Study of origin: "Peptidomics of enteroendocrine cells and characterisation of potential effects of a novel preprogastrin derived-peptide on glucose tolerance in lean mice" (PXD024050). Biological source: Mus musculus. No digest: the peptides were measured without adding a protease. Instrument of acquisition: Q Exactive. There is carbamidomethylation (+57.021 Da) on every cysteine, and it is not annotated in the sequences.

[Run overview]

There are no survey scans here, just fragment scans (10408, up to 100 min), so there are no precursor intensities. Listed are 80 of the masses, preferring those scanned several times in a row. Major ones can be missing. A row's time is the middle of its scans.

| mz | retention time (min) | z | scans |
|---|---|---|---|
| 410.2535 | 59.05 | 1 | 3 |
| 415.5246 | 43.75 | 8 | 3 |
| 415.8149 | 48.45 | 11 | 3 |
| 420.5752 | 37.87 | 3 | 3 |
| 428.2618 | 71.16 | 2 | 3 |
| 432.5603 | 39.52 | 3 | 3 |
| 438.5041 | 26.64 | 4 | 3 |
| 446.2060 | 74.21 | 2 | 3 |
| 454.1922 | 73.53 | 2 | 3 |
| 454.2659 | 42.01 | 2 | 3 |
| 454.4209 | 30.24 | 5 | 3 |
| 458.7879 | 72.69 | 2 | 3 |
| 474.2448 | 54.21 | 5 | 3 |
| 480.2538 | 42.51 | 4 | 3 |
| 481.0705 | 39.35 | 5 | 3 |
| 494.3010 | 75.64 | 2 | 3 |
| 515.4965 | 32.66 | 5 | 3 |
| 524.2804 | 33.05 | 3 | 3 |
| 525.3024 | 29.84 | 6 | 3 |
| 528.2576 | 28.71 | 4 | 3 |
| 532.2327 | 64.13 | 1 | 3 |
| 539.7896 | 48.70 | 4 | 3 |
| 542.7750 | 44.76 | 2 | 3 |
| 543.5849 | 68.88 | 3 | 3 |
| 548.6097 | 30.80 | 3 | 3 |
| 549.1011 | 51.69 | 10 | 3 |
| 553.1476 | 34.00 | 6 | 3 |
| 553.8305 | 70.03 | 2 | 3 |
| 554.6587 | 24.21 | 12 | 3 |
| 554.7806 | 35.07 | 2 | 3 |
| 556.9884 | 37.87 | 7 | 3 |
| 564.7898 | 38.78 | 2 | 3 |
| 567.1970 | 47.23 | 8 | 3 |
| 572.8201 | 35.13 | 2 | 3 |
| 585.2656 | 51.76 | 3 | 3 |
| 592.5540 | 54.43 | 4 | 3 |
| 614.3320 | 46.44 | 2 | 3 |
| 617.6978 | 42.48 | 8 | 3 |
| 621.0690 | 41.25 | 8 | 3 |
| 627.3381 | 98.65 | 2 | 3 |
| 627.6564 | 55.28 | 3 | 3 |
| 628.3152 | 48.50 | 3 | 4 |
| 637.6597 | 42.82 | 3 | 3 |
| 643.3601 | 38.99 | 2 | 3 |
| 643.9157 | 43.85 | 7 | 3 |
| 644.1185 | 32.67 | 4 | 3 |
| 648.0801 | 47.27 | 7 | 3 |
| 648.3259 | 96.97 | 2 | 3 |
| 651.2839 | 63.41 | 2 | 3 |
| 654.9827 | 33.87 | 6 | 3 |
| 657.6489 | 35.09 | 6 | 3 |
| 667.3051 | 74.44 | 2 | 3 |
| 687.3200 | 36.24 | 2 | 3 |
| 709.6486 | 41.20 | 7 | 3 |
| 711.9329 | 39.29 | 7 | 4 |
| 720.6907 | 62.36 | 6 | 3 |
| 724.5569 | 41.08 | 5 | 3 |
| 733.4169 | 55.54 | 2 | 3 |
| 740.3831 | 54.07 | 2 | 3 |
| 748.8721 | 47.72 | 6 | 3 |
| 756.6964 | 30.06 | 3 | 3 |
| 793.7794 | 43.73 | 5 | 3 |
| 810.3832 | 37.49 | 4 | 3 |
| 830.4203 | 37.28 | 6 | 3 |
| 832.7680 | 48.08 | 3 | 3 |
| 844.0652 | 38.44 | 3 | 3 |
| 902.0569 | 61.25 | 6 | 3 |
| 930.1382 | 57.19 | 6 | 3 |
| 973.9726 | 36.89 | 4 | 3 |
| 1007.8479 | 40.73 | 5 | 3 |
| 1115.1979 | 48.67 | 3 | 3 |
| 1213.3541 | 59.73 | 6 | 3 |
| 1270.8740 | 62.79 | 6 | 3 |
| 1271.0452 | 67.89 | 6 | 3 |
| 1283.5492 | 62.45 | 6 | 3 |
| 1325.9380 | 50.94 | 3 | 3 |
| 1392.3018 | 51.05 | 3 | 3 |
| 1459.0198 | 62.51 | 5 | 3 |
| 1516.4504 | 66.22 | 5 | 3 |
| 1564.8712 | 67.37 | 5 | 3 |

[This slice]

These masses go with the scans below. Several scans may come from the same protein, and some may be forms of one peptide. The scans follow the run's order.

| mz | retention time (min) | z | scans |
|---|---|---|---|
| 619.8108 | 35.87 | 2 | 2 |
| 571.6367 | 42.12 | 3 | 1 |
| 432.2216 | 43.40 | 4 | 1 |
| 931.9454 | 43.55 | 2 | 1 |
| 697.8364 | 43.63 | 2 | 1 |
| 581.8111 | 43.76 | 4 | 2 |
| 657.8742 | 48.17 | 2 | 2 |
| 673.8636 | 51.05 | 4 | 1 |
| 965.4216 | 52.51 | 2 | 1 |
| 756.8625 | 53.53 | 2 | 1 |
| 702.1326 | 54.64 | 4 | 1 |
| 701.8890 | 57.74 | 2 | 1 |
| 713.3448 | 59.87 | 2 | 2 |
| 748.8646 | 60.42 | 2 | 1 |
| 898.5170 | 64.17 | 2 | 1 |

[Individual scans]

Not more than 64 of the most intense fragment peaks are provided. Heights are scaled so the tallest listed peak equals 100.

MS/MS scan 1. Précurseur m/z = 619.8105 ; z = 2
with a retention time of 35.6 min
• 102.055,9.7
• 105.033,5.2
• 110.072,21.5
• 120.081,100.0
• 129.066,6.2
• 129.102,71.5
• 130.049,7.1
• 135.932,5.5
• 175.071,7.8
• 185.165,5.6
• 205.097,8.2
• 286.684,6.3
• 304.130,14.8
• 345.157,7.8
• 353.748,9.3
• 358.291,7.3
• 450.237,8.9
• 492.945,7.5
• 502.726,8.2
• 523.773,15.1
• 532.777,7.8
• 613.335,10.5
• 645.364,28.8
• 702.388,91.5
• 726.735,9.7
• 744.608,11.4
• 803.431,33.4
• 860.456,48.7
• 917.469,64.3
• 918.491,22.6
Peptide matches:
1. SSFGGTGGGSVRIG (prob. 90%)
Protein: Keratin, type I cytoskeletal 19 (Krt19, P19001) (or a close relative)
Explained peaks:
- 120.081: imm(F)
- 702.388: y8
- 917.469: y11
- 860.456: y10
- 803.431: y9
- 645.364: y7
- 523.773: y12-H2O²⁺
- 304.130: b3-H2O
- 450.237: y11-H2O²⁺
- 205.097: internal FG
- 175.071: b2
- 532.777: y12²⁺

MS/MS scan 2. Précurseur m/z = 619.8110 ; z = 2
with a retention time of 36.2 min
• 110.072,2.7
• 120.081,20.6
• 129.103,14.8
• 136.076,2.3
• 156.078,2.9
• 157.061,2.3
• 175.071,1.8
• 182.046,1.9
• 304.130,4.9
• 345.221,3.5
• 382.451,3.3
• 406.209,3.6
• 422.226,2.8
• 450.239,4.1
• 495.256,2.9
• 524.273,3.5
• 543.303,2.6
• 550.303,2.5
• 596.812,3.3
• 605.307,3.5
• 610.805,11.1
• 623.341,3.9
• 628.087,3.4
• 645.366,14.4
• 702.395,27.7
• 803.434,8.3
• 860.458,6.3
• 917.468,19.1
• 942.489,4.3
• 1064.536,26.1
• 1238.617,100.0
Same precursor as scan 1. Recurring here: scan 1's b2, y7, y8, y9, y10 and y11.
Peptide matches:
1. SSFGGTGGGSVRIG (prob. 99%)
Protein: Keratin, type I cytoskeletal 19 (Krt19, P19001) (or a close relative)
Explained peaks:
- 702.395: y8
- 1064.536: y12
- 120.081: imm(F)
- 917.468: y11
- 645.366: y7
- 610.805: precursor-H2O²⁺
- 803.434: y9
- 860.458: y10
- 304.130: b3-H2O
- 450.239: y11-H2O²⁺
- 524.273: y12-NH3²⁺
- 345.221: y3
- 422.226: y10-NH3²⁺
- 157.061: b2-H2O
- 175.071: b2

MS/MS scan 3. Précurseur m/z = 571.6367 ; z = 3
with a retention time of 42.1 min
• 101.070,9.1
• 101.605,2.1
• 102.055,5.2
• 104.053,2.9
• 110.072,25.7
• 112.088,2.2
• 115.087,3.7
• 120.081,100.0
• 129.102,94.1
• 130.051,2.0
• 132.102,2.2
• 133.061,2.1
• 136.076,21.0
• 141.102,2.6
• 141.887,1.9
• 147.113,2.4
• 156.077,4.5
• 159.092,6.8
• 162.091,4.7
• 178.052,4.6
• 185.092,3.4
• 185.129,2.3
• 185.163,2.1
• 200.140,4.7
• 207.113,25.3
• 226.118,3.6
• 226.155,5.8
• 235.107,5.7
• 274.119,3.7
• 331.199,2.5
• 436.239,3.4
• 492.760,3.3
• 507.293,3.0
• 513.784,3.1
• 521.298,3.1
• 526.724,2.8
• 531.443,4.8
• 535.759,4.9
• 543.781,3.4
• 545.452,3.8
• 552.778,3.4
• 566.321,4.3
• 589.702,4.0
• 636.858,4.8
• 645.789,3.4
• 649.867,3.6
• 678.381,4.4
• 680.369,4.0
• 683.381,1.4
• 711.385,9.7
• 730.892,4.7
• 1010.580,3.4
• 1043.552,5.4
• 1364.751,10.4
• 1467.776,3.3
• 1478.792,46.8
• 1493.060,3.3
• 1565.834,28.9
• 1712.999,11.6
Peptide matches:
1. FSGGPGALRAYSIKTTS (prob. 90%)
Protein: Keratin, type II cytoskeletal 7 (Krt7, Q9DCV7) (or a close relative)
Explained peaks:
- 120.081: imm(F)
- 1478.792: y15
- 1565.834: y16
- 207.113: a2
- 136.076: imm(Y)
- 1364.751: y13
- 711.385: y14²⁺
- 235.107: b2
- 730.892: y15-H2O²⁺
- 274.119: b3-H2O
- 226.118: internal PGA
- 436.239: y4
- 513.784: y9²⁺
- 331.199: internal KTT
- 185.129: internal AL
- 112.088: imm(R-NH3)

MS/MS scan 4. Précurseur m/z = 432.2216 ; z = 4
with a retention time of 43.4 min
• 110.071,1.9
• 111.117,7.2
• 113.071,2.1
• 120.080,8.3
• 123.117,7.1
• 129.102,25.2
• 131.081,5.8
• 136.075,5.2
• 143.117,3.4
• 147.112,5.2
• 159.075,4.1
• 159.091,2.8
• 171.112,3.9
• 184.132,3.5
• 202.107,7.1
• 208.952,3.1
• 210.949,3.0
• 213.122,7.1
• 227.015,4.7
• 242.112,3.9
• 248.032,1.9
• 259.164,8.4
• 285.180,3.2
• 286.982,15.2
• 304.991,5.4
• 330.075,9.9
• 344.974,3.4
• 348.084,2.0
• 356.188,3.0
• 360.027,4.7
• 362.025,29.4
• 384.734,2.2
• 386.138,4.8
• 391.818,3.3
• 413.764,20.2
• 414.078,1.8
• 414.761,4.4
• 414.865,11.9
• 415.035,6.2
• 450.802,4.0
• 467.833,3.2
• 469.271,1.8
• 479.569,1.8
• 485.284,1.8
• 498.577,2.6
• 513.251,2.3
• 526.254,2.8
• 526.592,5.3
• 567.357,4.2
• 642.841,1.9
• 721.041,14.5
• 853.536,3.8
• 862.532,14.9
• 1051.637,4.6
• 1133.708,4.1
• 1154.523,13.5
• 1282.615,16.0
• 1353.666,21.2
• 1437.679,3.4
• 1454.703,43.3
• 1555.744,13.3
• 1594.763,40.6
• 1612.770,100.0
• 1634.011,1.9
Peptide matches:
1. LGTTAKEEMERFWK (prob. 99%)
Protein: Succinate dehydrogenase cytochrome b560 subunit, mitochondrial (Sdhc, Q9CZB0)
Explained peaks:
- 1612.770: y13
- 1454.703: y11
- 1594.763: y13-H2O
- 129.102: y1-H2O
- 1353.666: y10
- 1282.615: y9
- 1154.523: y8
- 1555.744: y12
- 120.080: imm(F)
- 131.081: internal GT-CO
- 147.112: y1
- 159.075: internal GT
- 171.112: b2
- 1437.679: y11-NH3
- 143.117: a2
- 159.091: imm(W)
- 513.251: y7²⁺

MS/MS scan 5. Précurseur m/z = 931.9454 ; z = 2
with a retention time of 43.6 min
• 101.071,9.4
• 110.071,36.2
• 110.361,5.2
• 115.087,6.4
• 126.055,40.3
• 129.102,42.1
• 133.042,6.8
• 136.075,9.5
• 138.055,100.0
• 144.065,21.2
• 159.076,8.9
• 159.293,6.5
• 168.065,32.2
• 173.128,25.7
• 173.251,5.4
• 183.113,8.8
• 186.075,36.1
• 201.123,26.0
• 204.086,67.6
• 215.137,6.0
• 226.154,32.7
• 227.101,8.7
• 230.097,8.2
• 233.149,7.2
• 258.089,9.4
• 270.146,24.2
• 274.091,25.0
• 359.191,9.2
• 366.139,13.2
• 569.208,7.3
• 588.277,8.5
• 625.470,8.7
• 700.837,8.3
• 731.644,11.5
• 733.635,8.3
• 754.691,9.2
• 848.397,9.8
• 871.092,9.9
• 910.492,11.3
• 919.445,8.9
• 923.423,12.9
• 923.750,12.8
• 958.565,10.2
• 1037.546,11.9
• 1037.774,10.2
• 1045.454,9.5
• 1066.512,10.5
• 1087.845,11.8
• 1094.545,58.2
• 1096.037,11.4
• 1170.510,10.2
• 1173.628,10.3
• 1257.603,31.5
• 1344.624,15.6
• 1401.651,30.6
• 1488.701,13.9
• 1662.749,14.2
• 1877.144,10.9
Peptide matches:
1. VTSSSGSYGGVRGGSFSGTL (prob. 90%)
Protein: Keratin, type I cytoskeletal 19 (Krt19, P19001) (or a close relative)
Explained peaks:
- 1094.545: y12
- 1257.603: y13
- 1401.651: y15
- 201.123: b2
- 173.128: a2
- 270.146: b3-H2O
- 1344.624: y14
- 1662.749: y18
- 1488.701: y16
- 923.423: precursor-NH3²⁺
- 1037.546: y11
- 136.075: imm(Y)
- 359.191: y4-H2O
- 183.113: b2-H2O
- 233.149: y2
- 215.137: y2-H2O

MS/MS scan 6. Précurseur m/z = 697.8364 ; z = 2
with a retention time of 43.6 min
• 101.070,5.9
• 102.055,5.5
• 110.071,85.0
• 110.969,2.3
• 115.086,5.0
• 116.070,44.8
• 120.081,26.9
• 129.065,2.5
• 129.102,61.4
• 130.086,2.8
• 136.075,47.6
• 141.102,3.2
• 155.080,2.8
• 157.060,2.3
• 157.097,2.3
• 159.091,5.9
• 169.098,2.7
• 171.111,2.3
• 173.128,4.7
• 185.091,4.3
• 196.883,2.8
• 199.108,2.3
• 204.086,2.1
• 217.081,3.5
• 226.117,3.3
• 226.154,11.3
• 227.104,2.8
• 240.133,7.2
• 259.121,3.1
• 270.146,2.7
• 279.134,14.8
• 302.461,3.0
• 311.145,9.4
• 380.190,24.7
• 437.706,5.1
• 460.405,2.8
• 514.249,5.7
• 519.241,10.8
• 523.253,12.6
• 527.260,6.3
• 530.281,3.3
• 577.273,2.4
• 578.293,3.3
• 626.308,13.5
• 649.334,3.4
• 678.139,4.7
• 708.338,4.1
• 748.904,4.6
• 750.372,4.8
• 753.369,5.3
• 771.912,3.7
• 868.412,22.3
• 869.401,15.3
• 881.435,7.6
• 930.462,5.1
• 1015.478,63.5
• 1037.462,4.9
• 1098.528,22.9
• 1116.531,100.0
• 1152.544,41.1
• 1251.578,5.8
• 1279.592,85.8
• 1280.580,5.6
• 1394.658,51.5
Peptide matches:
1. [Acetyl]-SIHFSSRSTAYP (prob. 98%)
Protein: Keratin, type II cytoskeletal 7 (Krt7, Q9DCV7) (or a close relative)
Explained peaks:
- 1116.531: b10
- 1279.592: b11
- 110.071: imm(H)
- 1015.478: y9
- 1394.658: precursor
- 136.075: imm(Y)
- 116.070: y1
- 1152.544: y10
- 120.081: imm(F)
- 380.190: b3
- 1098.528: b10-H2O
- 868.412: y8
- 279.134: y2
- 523.253: b9²⁺
- 527.260: b4
- 514.249: b9-H2O²⁺
- 102.055: a1

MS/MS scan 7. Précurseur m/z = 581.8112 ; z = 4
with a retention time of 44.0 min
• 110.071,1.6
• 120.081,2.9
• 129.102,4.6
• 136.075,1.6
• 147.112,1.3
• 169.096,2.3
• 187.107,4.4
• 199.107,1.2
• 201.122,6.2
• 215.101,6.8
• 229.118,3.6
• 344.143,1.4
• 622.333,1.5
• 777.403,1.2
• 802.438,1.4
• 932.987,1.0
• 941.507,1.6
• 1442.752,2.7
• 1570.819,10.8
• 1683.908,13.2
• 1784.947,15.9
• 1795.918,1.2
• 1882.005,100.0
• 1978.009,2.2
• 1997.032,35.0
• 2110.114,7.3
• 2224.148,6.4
Peptide matches:
1. VDIDPTIQQVRQEEREQIK (prob. 99%)
Protein: Keratin, type II cytoskeletal 7 (Krt7, Q9DCV7) (or a close relative)
Explained peaks:
- 1882.005: y15
- 1997.032: y16
- 1784.947: y14
- 1683.908: y13
- 1570.819: y12
- 2110.114: y17
- 215.101: b2
- 201.122: internal DI-CO
- 129.102: y1-H2O
- 187.107: a2
- 229.118: internal DI
- 1442.752: y11
- 941.507: y15²⁺
- 802.438: y6
- 344.143: internal DID
- 147.112: y1
- 777.403: y12-NH3²⁺
- 199.107: internal PT
- 932.987: y15-NH3²⁺

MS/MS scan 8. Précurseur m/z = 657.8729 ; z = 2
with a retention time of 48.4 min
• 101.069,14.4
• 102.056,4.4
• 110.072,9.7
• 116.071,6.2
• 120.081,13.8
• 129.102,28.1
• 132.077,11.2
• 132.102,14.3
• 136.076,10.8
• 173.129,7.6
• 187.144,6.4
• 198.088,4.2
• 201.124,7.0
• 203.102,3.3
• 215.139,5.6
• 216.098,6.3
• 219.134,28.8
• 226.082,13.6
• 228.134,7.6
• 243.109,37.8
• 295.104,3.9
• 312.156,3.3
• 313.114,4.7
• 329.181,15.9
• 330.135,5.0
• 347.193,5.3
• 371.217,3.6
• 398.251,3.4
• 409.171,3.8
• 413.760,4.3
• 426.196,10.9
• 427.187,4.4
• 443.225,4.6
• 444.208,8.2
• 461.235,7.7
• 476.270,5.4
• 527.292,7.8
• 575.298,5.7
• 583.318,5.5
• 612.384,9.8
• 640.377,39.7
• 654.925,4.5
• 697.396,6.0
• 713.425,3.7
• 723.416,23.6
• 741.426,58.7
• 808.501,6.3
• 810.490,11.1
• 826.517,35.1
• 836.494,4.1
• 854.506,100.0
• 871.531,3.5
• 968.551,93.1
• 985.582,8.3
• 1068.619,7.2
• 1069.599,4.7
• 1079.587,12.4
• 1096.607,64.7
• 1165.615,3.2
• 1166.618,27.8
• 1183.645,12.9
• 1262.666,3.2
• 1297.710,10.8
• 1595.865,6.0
Peptide matches:
1. AGIREITINQSL (prob. 99%)
Protein: Keratin, type II cytoskeletal 7 (Krt7, Q9DCV7) (or a close relative)
Explained peaks:
- 854.506: b8
- 968.551: b9
- 1096.607: b10
- 741.426: b7
- 640.377: b6
- 243.109: internal NQ
- 826.517: a8
- 219.134: y2
- 1166.618: b11-NH3
- 723.416: b7-H2O
- 329.181: y3-H2O
- 101.069: a2
- 132.102: y1
- 1183.645: b11
- 1079.587: b10-NH3
- 612.384: a6
- 444.208: y4-NH3
- 527.292: b5
- 461.235: y4
- 228.134: internal IN
- 1068.619: a10
- 201.124: y2-H2O
- 187.144: internal IT-CO
- 216.098: internal QS
- 215.139: internal IT
- 583.318: b11-H2O²⁺
- 476.270: b9-NH3²⁺
- 347.193: y3
- 443.225: y4-H2O
- 102.056: imm(E)
- 198.088: internal QS-H2O
- 836.494: b8-H2O
- 371.217: b7²⁺
- 398.251: b4

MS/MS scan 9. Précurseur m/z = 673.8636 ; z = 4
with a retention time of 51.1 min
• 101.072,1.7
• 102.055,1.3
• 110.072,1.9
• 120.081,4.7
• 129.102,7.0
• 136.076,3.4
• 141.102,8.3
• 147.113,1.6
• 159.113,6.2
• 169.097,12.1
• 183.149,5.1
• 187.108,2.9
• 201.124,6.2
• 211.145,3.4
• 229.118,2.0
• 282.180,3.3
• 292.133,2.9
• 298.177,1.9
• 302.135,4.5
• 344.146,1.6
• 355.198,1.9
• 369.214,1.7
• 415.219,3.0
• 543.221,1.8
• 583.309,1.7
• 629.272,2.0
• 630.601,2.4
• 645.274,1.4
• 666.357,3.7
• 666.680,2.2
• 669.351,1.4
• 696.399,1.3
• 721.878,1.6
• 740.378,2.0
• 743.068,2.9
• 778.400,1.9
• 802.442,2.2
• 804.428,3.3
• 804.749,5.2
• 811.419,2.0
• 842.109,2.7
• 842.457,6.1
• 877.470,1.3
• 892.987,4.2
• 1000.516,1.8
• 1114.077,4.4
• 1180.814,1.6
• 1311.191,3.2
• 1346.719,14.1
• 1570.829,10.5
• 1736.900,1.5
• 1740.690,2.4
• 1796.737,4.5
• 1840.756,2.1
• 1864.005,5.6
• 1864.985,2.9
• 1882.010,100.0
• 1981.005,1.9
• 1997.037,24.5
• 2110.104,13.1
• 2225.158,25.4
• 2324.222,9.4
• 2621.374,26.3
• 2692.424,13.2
Relative to scan 7, the neutral mass is about 368.21 Da heavier. Recurring here: scan 7's y1, y6, y12, y15, y16 and y17. Shifted by that mass: scan 7's b2 to 583.309 (b6 here).
Peptide matches:
1. APLSVDIDPTIQQVRQEEREQIK (prob. 99%)
Protein: Keratin, type II cytoskeletal 7 (Krt7, Q9DCV7) (or a close relative)
Explained peaks:
- 1882.010: y15
- 2621.374: y22
- 2225.158: y18
- 1997.037: y16
- 1346.719: precursor²⁺
- 2692.424: precursor
- 2110.104: y17
- 169.097: b2
- 1570.829: y12
- 2324.222: y19
- 141.102: a2
- 129.102: y1-H2O
- 201.124: internal LS
- 159.113: internal SV-CO
- 842.457: y13²⁺
- 1864.005: y15-H2O
- 183.149: internal PL-CO
- 302.135: internal SVD
- 892.987: y14²⁺
- 666.357: y16³⁺
- 211.145: internal PL
- 282.180: b3
- 804.428: y20³⁺
- 1311.191: y22²⁺
- 415.219: internal LSVD
- 187.108: internal SV
- 1864.985: y15-NH3
- 842.109: y21³⁺
- 802.442: y6
- 229.118: internal DI
- 811.419: b8
- 298.177: internal PLS
- 101.072: imm(Q)
- 583.309: b6
- 369.214: b4
- 721.878: y11²⁺
- 147.113: y1
- 344.146: internal DID
- 669.351: precursor-H2O⁴⁺
- 696.399: b7
- 102.055: imm(E)

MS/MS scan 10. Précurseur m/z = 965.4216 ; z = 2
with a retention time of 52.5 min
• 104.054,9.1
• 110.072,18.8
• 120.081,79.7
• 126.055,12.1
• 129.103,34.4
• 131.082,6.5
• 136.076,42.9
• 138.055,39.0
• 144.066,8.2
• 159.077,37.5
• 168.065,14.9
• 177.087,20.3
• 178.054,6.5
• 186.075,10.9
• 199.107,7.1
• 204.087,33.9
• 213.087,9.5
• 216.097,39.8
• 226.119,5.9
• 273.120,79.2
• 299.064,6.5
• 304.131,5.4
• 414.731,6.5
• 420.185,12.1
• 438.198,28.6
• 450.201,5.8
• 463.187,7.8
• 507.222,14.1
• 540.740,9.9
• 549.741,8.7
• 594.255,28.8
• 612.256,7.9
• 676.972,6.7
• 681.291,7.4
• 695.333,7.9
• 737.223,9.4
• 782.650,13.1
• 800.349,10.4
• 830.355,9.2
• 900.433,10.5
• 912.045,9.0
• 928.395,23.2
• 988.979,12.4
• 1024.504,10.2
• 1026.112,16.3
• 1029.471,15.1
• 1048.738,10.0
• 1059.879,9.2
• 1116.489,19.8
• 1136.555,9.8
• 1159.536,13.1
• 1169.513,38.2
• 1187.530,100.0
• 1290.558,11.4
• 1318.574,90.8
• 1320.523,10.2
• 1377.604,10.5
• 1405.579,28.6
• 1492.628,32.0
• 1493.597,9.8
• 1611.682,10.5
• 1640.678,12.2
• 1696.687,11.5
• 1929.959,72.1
Peptide matches:
1. [Acetyl]-TSYSYRQTSAMSSFGGTG (prob. 99%)
Protein: Keratin, type I cytoskeletal 19 (Krt19, P19001) (or a close relative)
Explained peaks:
- 1187.530: b10
- 1318.574: b11
- 120.081: imm(F)
- 273.120: y4-H2O
- 136.076: imm(Y)
- 216.097: y3-H2O
- 1169.513: b10-H2O
- 159.077: y2-H2O
- 1492.628: b13
- 594.255: y7-H2O
- 1405.579: b12
- 438.198: y5
- 177.087: y2
- 1116.489: b9
- 1029.471: b8
- 507.222: y6-H2O
- 1159.536: a10
- 420.185: y5-H2O
- 1377.604: a12
- 800.349: b6
- 213.087: b2-H2O
- 104.054: imm(M)
- 549.741: b9-H2O²⁺
- 144.066: b1
- 612.256: y7
- 463.187: b4-H2O

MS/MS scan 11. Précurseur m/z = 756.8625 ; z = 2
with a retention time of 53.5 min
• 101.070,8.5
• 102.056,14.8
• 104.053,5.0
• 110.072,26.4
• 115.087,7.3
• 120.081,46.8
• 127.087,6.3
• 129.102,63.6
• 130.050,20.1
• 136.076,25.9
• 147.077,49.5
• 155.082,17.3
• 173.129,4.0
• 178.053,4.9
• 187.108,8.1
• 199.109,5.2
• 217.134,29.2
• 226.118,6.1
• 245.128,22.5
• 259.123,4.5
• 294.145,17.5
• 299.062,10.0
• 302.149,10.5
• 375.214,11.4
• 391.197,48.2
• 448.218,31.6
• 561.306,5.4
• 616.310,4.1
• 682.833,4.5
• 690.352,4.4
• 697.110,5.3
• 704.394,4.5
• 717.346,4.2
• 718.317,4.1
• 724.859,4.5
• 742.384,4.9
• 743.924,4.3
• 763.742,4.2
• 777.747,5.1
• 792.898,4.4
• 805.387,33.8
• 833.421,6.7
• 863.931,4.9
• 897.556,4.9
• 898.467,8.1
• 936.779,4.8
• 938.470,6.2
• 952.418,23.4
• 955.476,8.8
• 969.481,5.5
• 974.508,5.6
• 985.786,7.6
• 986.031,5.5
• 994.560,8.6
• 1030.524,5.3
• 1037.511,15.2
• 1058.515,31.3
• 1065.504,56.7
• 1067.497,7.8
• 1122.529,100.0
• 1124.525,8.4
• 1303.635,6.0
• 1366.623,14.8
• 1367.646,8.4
Peptide matches:
1. AFRVSEDM[Oxidation]LGPFQ (prob. 99%)
Protein: Mucin-2 (Muc5ac, E9QAQ8)
Explained peaks:
- 1122.529: b10
- 1065.504: b9
- 147.077: y1
- 391.197: y3
- 120.081: imm(F)
- 805.387: b7
- 448.218: y4
- 217.134: internal PF-CO
- 952.418: b8
- 245.128: internal PF
- 130.050: y1-NH3
- 294.145: y2
- 155.082: internal GP
- 1037.511: a9
- 102.056: imm(E)
- 375.214: b3
- 302.149: internal GPF
- 101.070: imm(Q)
- 187.108: internal VS
- 127.087: internal GP-CO
- 561.306: b5
- 104.053: imm(M)
- 724.859: precursor-CH4SO²⁺
- 690.352: b6

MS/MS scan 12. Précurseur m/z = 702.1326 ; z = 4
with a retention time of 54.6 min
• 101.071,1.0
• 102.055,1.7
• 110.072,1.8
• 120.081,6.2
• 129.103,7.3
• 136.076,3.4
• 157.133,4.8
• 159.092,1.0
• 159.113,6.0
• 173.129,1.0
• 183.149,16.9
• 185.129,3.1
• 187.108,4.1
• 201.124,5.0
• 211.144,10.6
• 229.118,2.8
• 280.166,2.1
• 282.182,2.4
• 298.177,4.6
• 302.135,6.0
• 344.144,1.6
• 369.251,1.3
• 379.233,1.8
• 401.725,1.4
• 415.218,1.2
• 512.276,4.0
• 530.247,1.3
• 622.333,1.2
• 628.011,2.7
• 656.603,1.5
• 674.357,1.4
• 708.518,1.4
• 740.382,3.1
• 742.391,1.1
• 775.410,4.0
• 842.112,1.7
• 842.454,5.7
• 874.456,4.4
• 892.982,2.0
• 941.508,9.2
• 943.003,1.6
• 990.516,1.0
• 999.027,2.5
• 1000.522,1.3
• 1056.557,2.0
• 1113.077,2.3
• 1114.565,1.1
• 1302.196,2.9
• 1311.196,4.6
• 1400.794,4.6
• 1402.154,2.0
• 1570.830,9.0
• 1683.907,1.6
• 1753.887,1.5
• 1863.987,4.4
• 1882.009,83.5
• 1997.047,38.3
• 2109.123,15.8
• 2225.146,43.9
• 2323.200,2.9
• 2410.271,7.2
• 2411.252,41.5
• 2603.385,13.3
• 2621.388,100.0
Relative to scan 9, the neutral mass is about 113.08 Da heavier. Recurring here: scan 9's y13²⁺, y14²⁺, y15, y16, y18, y21³⁺, y22 and y22²⁺.
Peptide matches:
1. LAPLSVDIDPTIQQVRQEEREQIK (prob. 90%)
Protein: Keratin, type II cytoskeletal 7 (Krt7, Q9DCV7) (or a close relative)
Explained peaks:
- 2621.388: y22
- 1882.009: y15
- 2225.146: y18
- 2411.252: y20
- 1997.047: y16
- 183.149: internal PL-CO
- 2603.385: y22-H2O
- 211.144: internal PL
- 941.508: y15²⁺
- 1570.830: y12
- 129.103: y1-H2O
- 302.135: internal SVD
- 159.113: internal SV-CO
- 842.454: y13²⁺
- 201.124: internal LS
- 157.133: a2
- 1311.196: y22²⁺
- 298.177: internal PLS
- 874.456: y22³⁺
- 1863.987: y15-H2O
- 187.108: internal SV
- 775.410: y19³⁺
- 185.129: b2
- 1302.196: y22-H2O²⁺
- 229.118: internal DI
- 628.011: y15³⁺
- 999.027: y16²⁺
- 282.182: b3
- 1113.077: y18²⁺
- 280.166: internal PLS-H2O
- 892.982: y14²⁺
- 102.055: imm(E)
- 842.112: y21³⁺
- 344.144: internal DID
- 1683.907: y13
- 401.725: y6²⁺
- 415.218: internal LSVD
- 742.391: y18³⁺
- 173.129: internal LS-CO
- 990.516: y16-NH3²⁺
- 101.071: imm(Q)

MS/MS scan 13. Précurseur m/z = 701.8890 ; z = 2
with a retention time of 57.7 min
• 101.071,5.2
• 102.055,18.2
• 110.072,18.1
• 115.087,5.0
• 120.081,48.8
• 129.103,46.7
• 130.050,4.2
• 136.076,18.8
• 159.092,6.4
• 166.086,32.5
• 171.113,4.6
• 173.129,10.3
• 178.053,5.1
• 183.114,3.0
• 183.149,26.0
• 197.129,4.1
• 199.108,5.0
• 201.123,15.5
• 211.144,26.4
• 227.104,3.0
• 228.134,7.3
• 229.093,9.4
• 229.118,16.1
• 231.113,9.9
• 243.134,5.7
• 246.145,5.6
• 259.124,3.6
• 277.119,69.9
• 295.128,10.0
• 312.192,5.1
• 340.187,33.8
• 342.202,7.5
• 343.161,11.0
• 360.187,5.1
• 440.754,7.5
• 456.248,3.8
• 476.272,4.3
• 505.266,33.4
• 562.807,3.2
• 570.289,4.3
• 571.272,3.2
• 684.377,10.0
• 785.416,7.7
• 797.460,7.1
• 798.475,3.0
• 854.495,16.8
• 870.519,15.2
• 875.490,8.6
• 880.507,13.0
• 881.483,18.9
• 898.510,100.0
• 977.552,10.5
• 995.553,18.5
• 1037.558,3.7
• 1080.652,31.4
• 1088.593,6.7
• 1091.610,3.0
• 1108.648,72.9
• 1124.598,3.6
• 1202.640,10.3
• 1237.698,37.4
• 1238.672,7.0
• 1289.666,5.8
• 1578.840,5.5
Peptide matches:
1. LSNNVRLTPLEF (prob. 99%)
Protein: Mucin-2 (Muc5ac, E9QAQ8)
Explained peaks:
- 898.510: b8
- 1108.648: b10
- 277.119: y2-H2O
- 120.081: imm(F)
- 1237.698: b11
- 340.187: internal PLE
- 505.266: y4
- 166.086: y1
- 1080.652: a10
- 211.144: internal PL
- 183.149: internal PL-CO
- 881.483: b8-NH3
- 995.553: b9
- 102.055: imm(E)
- 201.123: b2
- 870.519: a8
- 880.507: b8-H2O
- 977.552: b9-H2O
- 1202.640: y10
- 173.129: a2
- 295.128: y2
- 684.377: b6
- 229.093: internal NN
- 875.490: y7
- 440.754: b8-H2O²⁺
- 797.460: b7
- 1088.593: y9
- 1289.666: y11
- 243.134: internal LE
- 312.192: internal LTP
- 199.108: internal TP
- 171.113: internal TP-CO
- 1091.610: b10-NH3
- 183.114: b2-H2O

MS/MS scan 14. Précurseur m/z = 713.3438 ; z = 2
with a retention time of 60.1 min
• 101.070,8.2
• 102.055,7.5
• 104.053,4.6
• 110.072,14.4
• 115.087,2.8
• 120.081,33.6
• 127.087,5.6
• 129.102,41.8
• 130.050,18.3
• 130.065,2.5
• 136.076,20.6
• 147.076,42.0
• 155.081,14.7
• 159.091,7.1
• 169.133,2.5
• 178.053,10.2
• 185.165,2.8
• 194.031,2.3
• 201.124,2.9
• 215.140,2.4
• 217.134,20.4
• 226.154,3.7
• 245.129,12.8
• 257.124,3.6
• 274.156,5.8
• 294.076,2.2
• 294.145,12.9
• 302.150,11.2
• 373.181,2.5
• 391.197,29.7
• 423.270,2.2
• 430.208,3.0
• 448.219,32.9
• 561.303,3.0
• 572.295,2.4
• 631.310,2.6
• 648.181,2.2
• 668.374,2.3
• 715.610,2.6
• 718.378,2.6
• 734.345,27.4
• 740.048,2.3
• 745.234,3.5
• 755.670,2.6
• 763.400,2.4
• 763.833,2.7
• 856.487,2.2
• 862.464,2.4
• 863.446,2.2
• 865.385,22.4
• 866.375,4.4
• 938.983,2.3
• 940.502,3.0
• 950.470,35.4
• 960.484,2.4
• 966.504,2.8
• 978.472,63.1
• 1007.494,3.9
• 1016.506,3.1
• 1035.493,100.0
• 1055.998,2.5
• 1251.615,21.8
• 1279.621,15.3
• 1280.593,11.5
Compared with scan 11, the neutral mass is about 87.04 Da lighter. Shared peaks include scan 11's y1, y2, y3 and y4. Shifted by that mass: scan 11's b8 to 865.385 (b7 here), b9 to 978.472 (b8 here), b10 to 1035.493 (b9 here).
Peptide matches:
1. FRVSEDMLGPFQ (prob. 99%)
Protein: Mucin-2 (Muc5ac, E9QAQ8)
Explained peaks:
- 1035.493: b9
- 978.472: b8
- 147.076: y1
- 950.470: a8
- 120.081: imm(F)
- 448.219: y4
- 391.197: y3
- 734.345: b6
- 865.385: b7
- 1251.615: a11
- 217.134: internal PF-CO
- 130.050: y1-NH3
- 1279.621: b11
- 155.081: internal GP
- 294.145: y2
- 245.129: internal PF
- 302.150: internal GPF
- 101.070: imm(Q)
- 102.055: imm(E)
- 127.087: internal GP-CO
- 104.053: imm(M)
- 1007.494: a9
- 430.208: y4-H2O
- 561.303: y5
- 631.310: b11-H2O²⁺

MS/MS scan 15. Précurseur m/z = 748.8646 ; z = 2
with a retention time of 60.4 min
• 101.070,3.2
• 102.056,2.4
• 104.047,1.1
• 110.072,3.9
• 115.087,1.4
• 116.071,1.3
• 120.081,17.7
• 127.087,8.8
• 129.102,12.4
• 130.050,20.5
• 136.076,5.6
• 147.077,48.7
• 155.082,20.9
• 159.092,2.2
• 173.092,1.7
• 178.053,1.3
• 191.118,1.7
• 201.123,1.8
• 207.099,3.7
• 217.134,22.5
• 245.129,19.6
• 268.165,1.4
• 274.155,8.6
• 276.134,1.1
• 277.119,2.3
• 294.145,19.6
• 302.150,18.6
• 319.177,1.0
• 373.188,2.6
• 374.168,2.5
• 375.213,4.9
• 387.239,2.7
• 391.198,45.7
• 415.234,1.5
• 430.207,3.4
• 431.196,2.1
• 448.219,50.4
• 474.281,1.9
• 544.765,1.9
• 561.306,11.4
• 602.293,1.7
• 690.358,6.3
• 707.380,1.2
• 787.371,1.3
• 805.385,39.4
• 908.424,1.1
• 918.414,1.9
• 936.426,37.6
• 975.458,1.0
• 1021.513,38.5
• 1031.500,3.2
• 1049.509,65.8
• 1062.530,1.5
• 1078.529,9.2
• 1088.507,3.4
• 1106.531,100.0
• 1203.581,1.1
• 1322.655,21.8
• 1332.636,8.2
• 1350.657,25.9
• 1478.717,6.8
Against scan 11, this peptide measures about 16.00 Da lighter. Recurring here: scan 11's b3, b6, b7, y1, y2, y3 and y4. Shifted by that mass: that scan's b8 to 936.426, b9 to 1049.509, b10 to 1106.531.
Peptide matches:
1. AFRVSEDMLGPFQ (prob. 90%)
2. AFRVESDMLGPFQ (prob. 10%)
These differ by one swap of neighbours.
Protein: Mucin-2 (Muc5ac, E9QAQ8)
Explained peaks for the leading candidate:
- 1106.531: b10
- 1049.509: b9
- 448.219: y4
- 147.077: y1
- 391.198: y3
- 805.385: b7
- 1021.513: a9
- 936.426: b8
- 1350.657: b12
- 217.134: internal PF-CO
- 1322.655: a12
- 155.082: internal GP
- 130.050: y1-NH3
- 294.145: y2
- 245.129: internal PF
- 302.150: internal GPF
- 120.081: imm(F)
- 1078.529: a10
- 127.087: internal GP-CO
- 1332.636: b12-H2O
- 690.358: b6
- 375.213: b3
- 430.207: y4-H2O
- 1031.500: b9-H2O
- 101.070: imm(Q)
- 373.188: y3-H2O
- 374.168: y3-NH3
- 102.056: imm(E)
- 277.119: y2-NH3
- 431.196: y4-NH3
- 474.281: b4
- 918.414: b8-H2O
- 544.765: b10-H2O²⁺
- 191.118: a2
- 602.293: b11²⁺
- 415.234: internal LGPF
- 268.165: internal LGP
- 787.371: b7-H2O
- 276.134: y2-H2O
- 1203.581: b11
- 908.424: a8

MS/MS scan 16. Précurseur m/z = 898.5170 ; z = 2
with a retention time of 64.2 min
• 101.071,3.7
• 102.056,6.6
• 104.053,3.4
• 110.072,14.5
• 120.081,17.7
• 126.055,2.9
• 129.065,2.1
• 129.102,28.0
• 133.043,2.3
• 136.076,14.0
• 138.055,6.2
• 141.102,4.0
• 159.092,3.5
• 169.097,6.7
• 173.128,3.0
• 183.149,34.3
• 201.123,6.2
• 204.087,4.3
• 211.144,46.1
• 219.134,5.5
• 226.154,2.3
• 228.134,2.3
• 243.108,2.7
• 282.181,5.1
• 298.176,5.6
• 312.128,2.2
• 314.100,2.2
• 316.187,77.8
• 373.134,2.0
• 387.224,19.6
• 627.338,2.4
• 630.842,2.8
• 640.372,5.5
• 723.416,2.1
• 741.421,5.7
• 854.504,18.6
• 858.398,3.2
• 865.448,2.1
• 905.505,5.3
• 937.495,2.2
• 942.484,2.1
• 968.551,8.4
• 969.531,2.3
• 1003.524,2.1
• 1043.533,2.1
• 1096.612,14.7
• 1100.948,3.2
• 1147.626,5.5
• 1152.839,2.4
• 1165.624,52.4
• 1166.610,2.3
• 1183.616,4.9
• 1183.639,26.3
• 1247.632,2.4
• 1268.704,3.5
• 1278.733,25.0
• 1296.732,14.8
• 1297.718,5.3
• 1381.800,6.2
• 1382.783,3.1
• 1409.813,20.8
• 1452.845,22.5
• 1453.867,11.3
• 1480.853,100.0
Against scan 8, the neutral mass is about 481.29 Da heavier. Shared peaks include that scan's b6, b7, b8, b9, b10 and b11.
Peptide matches:
1. AGIREITINQSLLAPLS (prob. 99%)
Protein: Keratin, type II cytoskeletal 7 (Krt7, Q9DCV7) (or a close relative)
Explained peaks:
- 1480.853: b14
- 316.187: y3
- 1165.624: b11-H2O
- 211.144: internal PL
- 183.149: internal PL-CO
- 1183.639: b11
- 1278.733: b12-H2O
- 1452.845: a14
- 1409.813: b13
- 387.224: y4
- 854.504: b8
- 1296.732: b12
- 1096.612: b10
- 968.551: b9
- 169.097: internal AP
- 102.056: imm(E)
- 201.123: y2-H2O
- 741.421: b7
- 298.176: y3-H2O
- 219.134: y2
- 640.372: b6
- 282.181: internal LAP
- 141.102: internal AP-CO
- 101.071: a2
- 243.108: internal NQ
- 228.134: internal IN
- 1166.610: b11-NH3
- 129.065: b2
- 723.416: b7-H2O

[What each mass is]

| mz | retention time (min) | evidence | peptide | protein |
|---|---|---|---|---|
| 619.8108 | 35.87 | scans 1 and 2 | SSFGGTGGGSVRIG | Krt19 (or a close relative) |
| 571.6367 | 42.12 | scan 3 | FSGGPGALRAYSIKTTS | Krt7 (or a close relative) |
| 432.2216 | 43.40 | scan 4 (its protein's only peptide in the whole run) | LGTTAKEEMERFWK | Sdhc (rests on one peptide) |
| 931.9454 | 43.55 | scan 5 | VTSSSGSYGGVRGGSFSGTL | Krt19 (or a close relative) |
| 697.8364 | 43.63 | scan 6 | [Acetyl]-SIHFSSRSTAYP | Krt7 (or a close relative) |
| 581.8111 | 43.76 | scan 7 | VDIDPTIQQVRQEEREQIK | Krt7 (or a close relative) |
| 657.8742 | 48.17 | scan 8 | AGIREITINQSL | Krt7 (or a close relative) |
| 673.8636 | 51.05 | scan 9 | APLSVDIDPTIQQVRQEEREQIK | Krt7 (or a close relative) |
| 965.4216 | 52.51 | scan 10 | [Acetyl]-TSYSYRQTSAMSSFGGTG | Krt19 (or a close relative) |
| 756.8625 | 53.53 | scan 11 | AFRVSEDM[Oxidation]LGPFQ | Muc5ac |
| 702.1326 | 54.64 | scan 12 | LAPLSVDIDPTIQQVRQEEREQIK | Krt7 (or a close relative) |
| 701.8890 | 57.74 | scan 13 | LSNNVRLTPLEF | Muc5ac |
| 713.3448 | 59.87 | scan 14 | FRVSEDMLGPFQ | Muc5ac |
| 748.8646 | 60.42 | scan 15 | AFRVSEDMLGPFQ | Muc5ac |
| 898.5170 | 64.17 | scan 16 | AGIREITINQSLLAPLS | Krt7 (or a close relative) |

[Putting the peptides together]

- Scans 1, 2, 5 and 10: 3 peptides of Keratin, type I cytoskeletal 19 (Krt19, P19001). These scans cover residues 2-26 and 53-72 of its 403 residues.
- Scans 3, 6, 7, 8, 9, 12 and 16: 7 peptides of Keratin, type II cytoskeletal 7 (Krt7, Q9DCV7). These scans cover residues 2-13, 55-90 and 433-449 of its 457 residues.
- Scans 11, 13, 14 and 15: 3 peptides of Mucin-2 (Muc5ac, E9QAQ8). These scans cover residues 223-234 and 3443-3455 of its 3455 residues.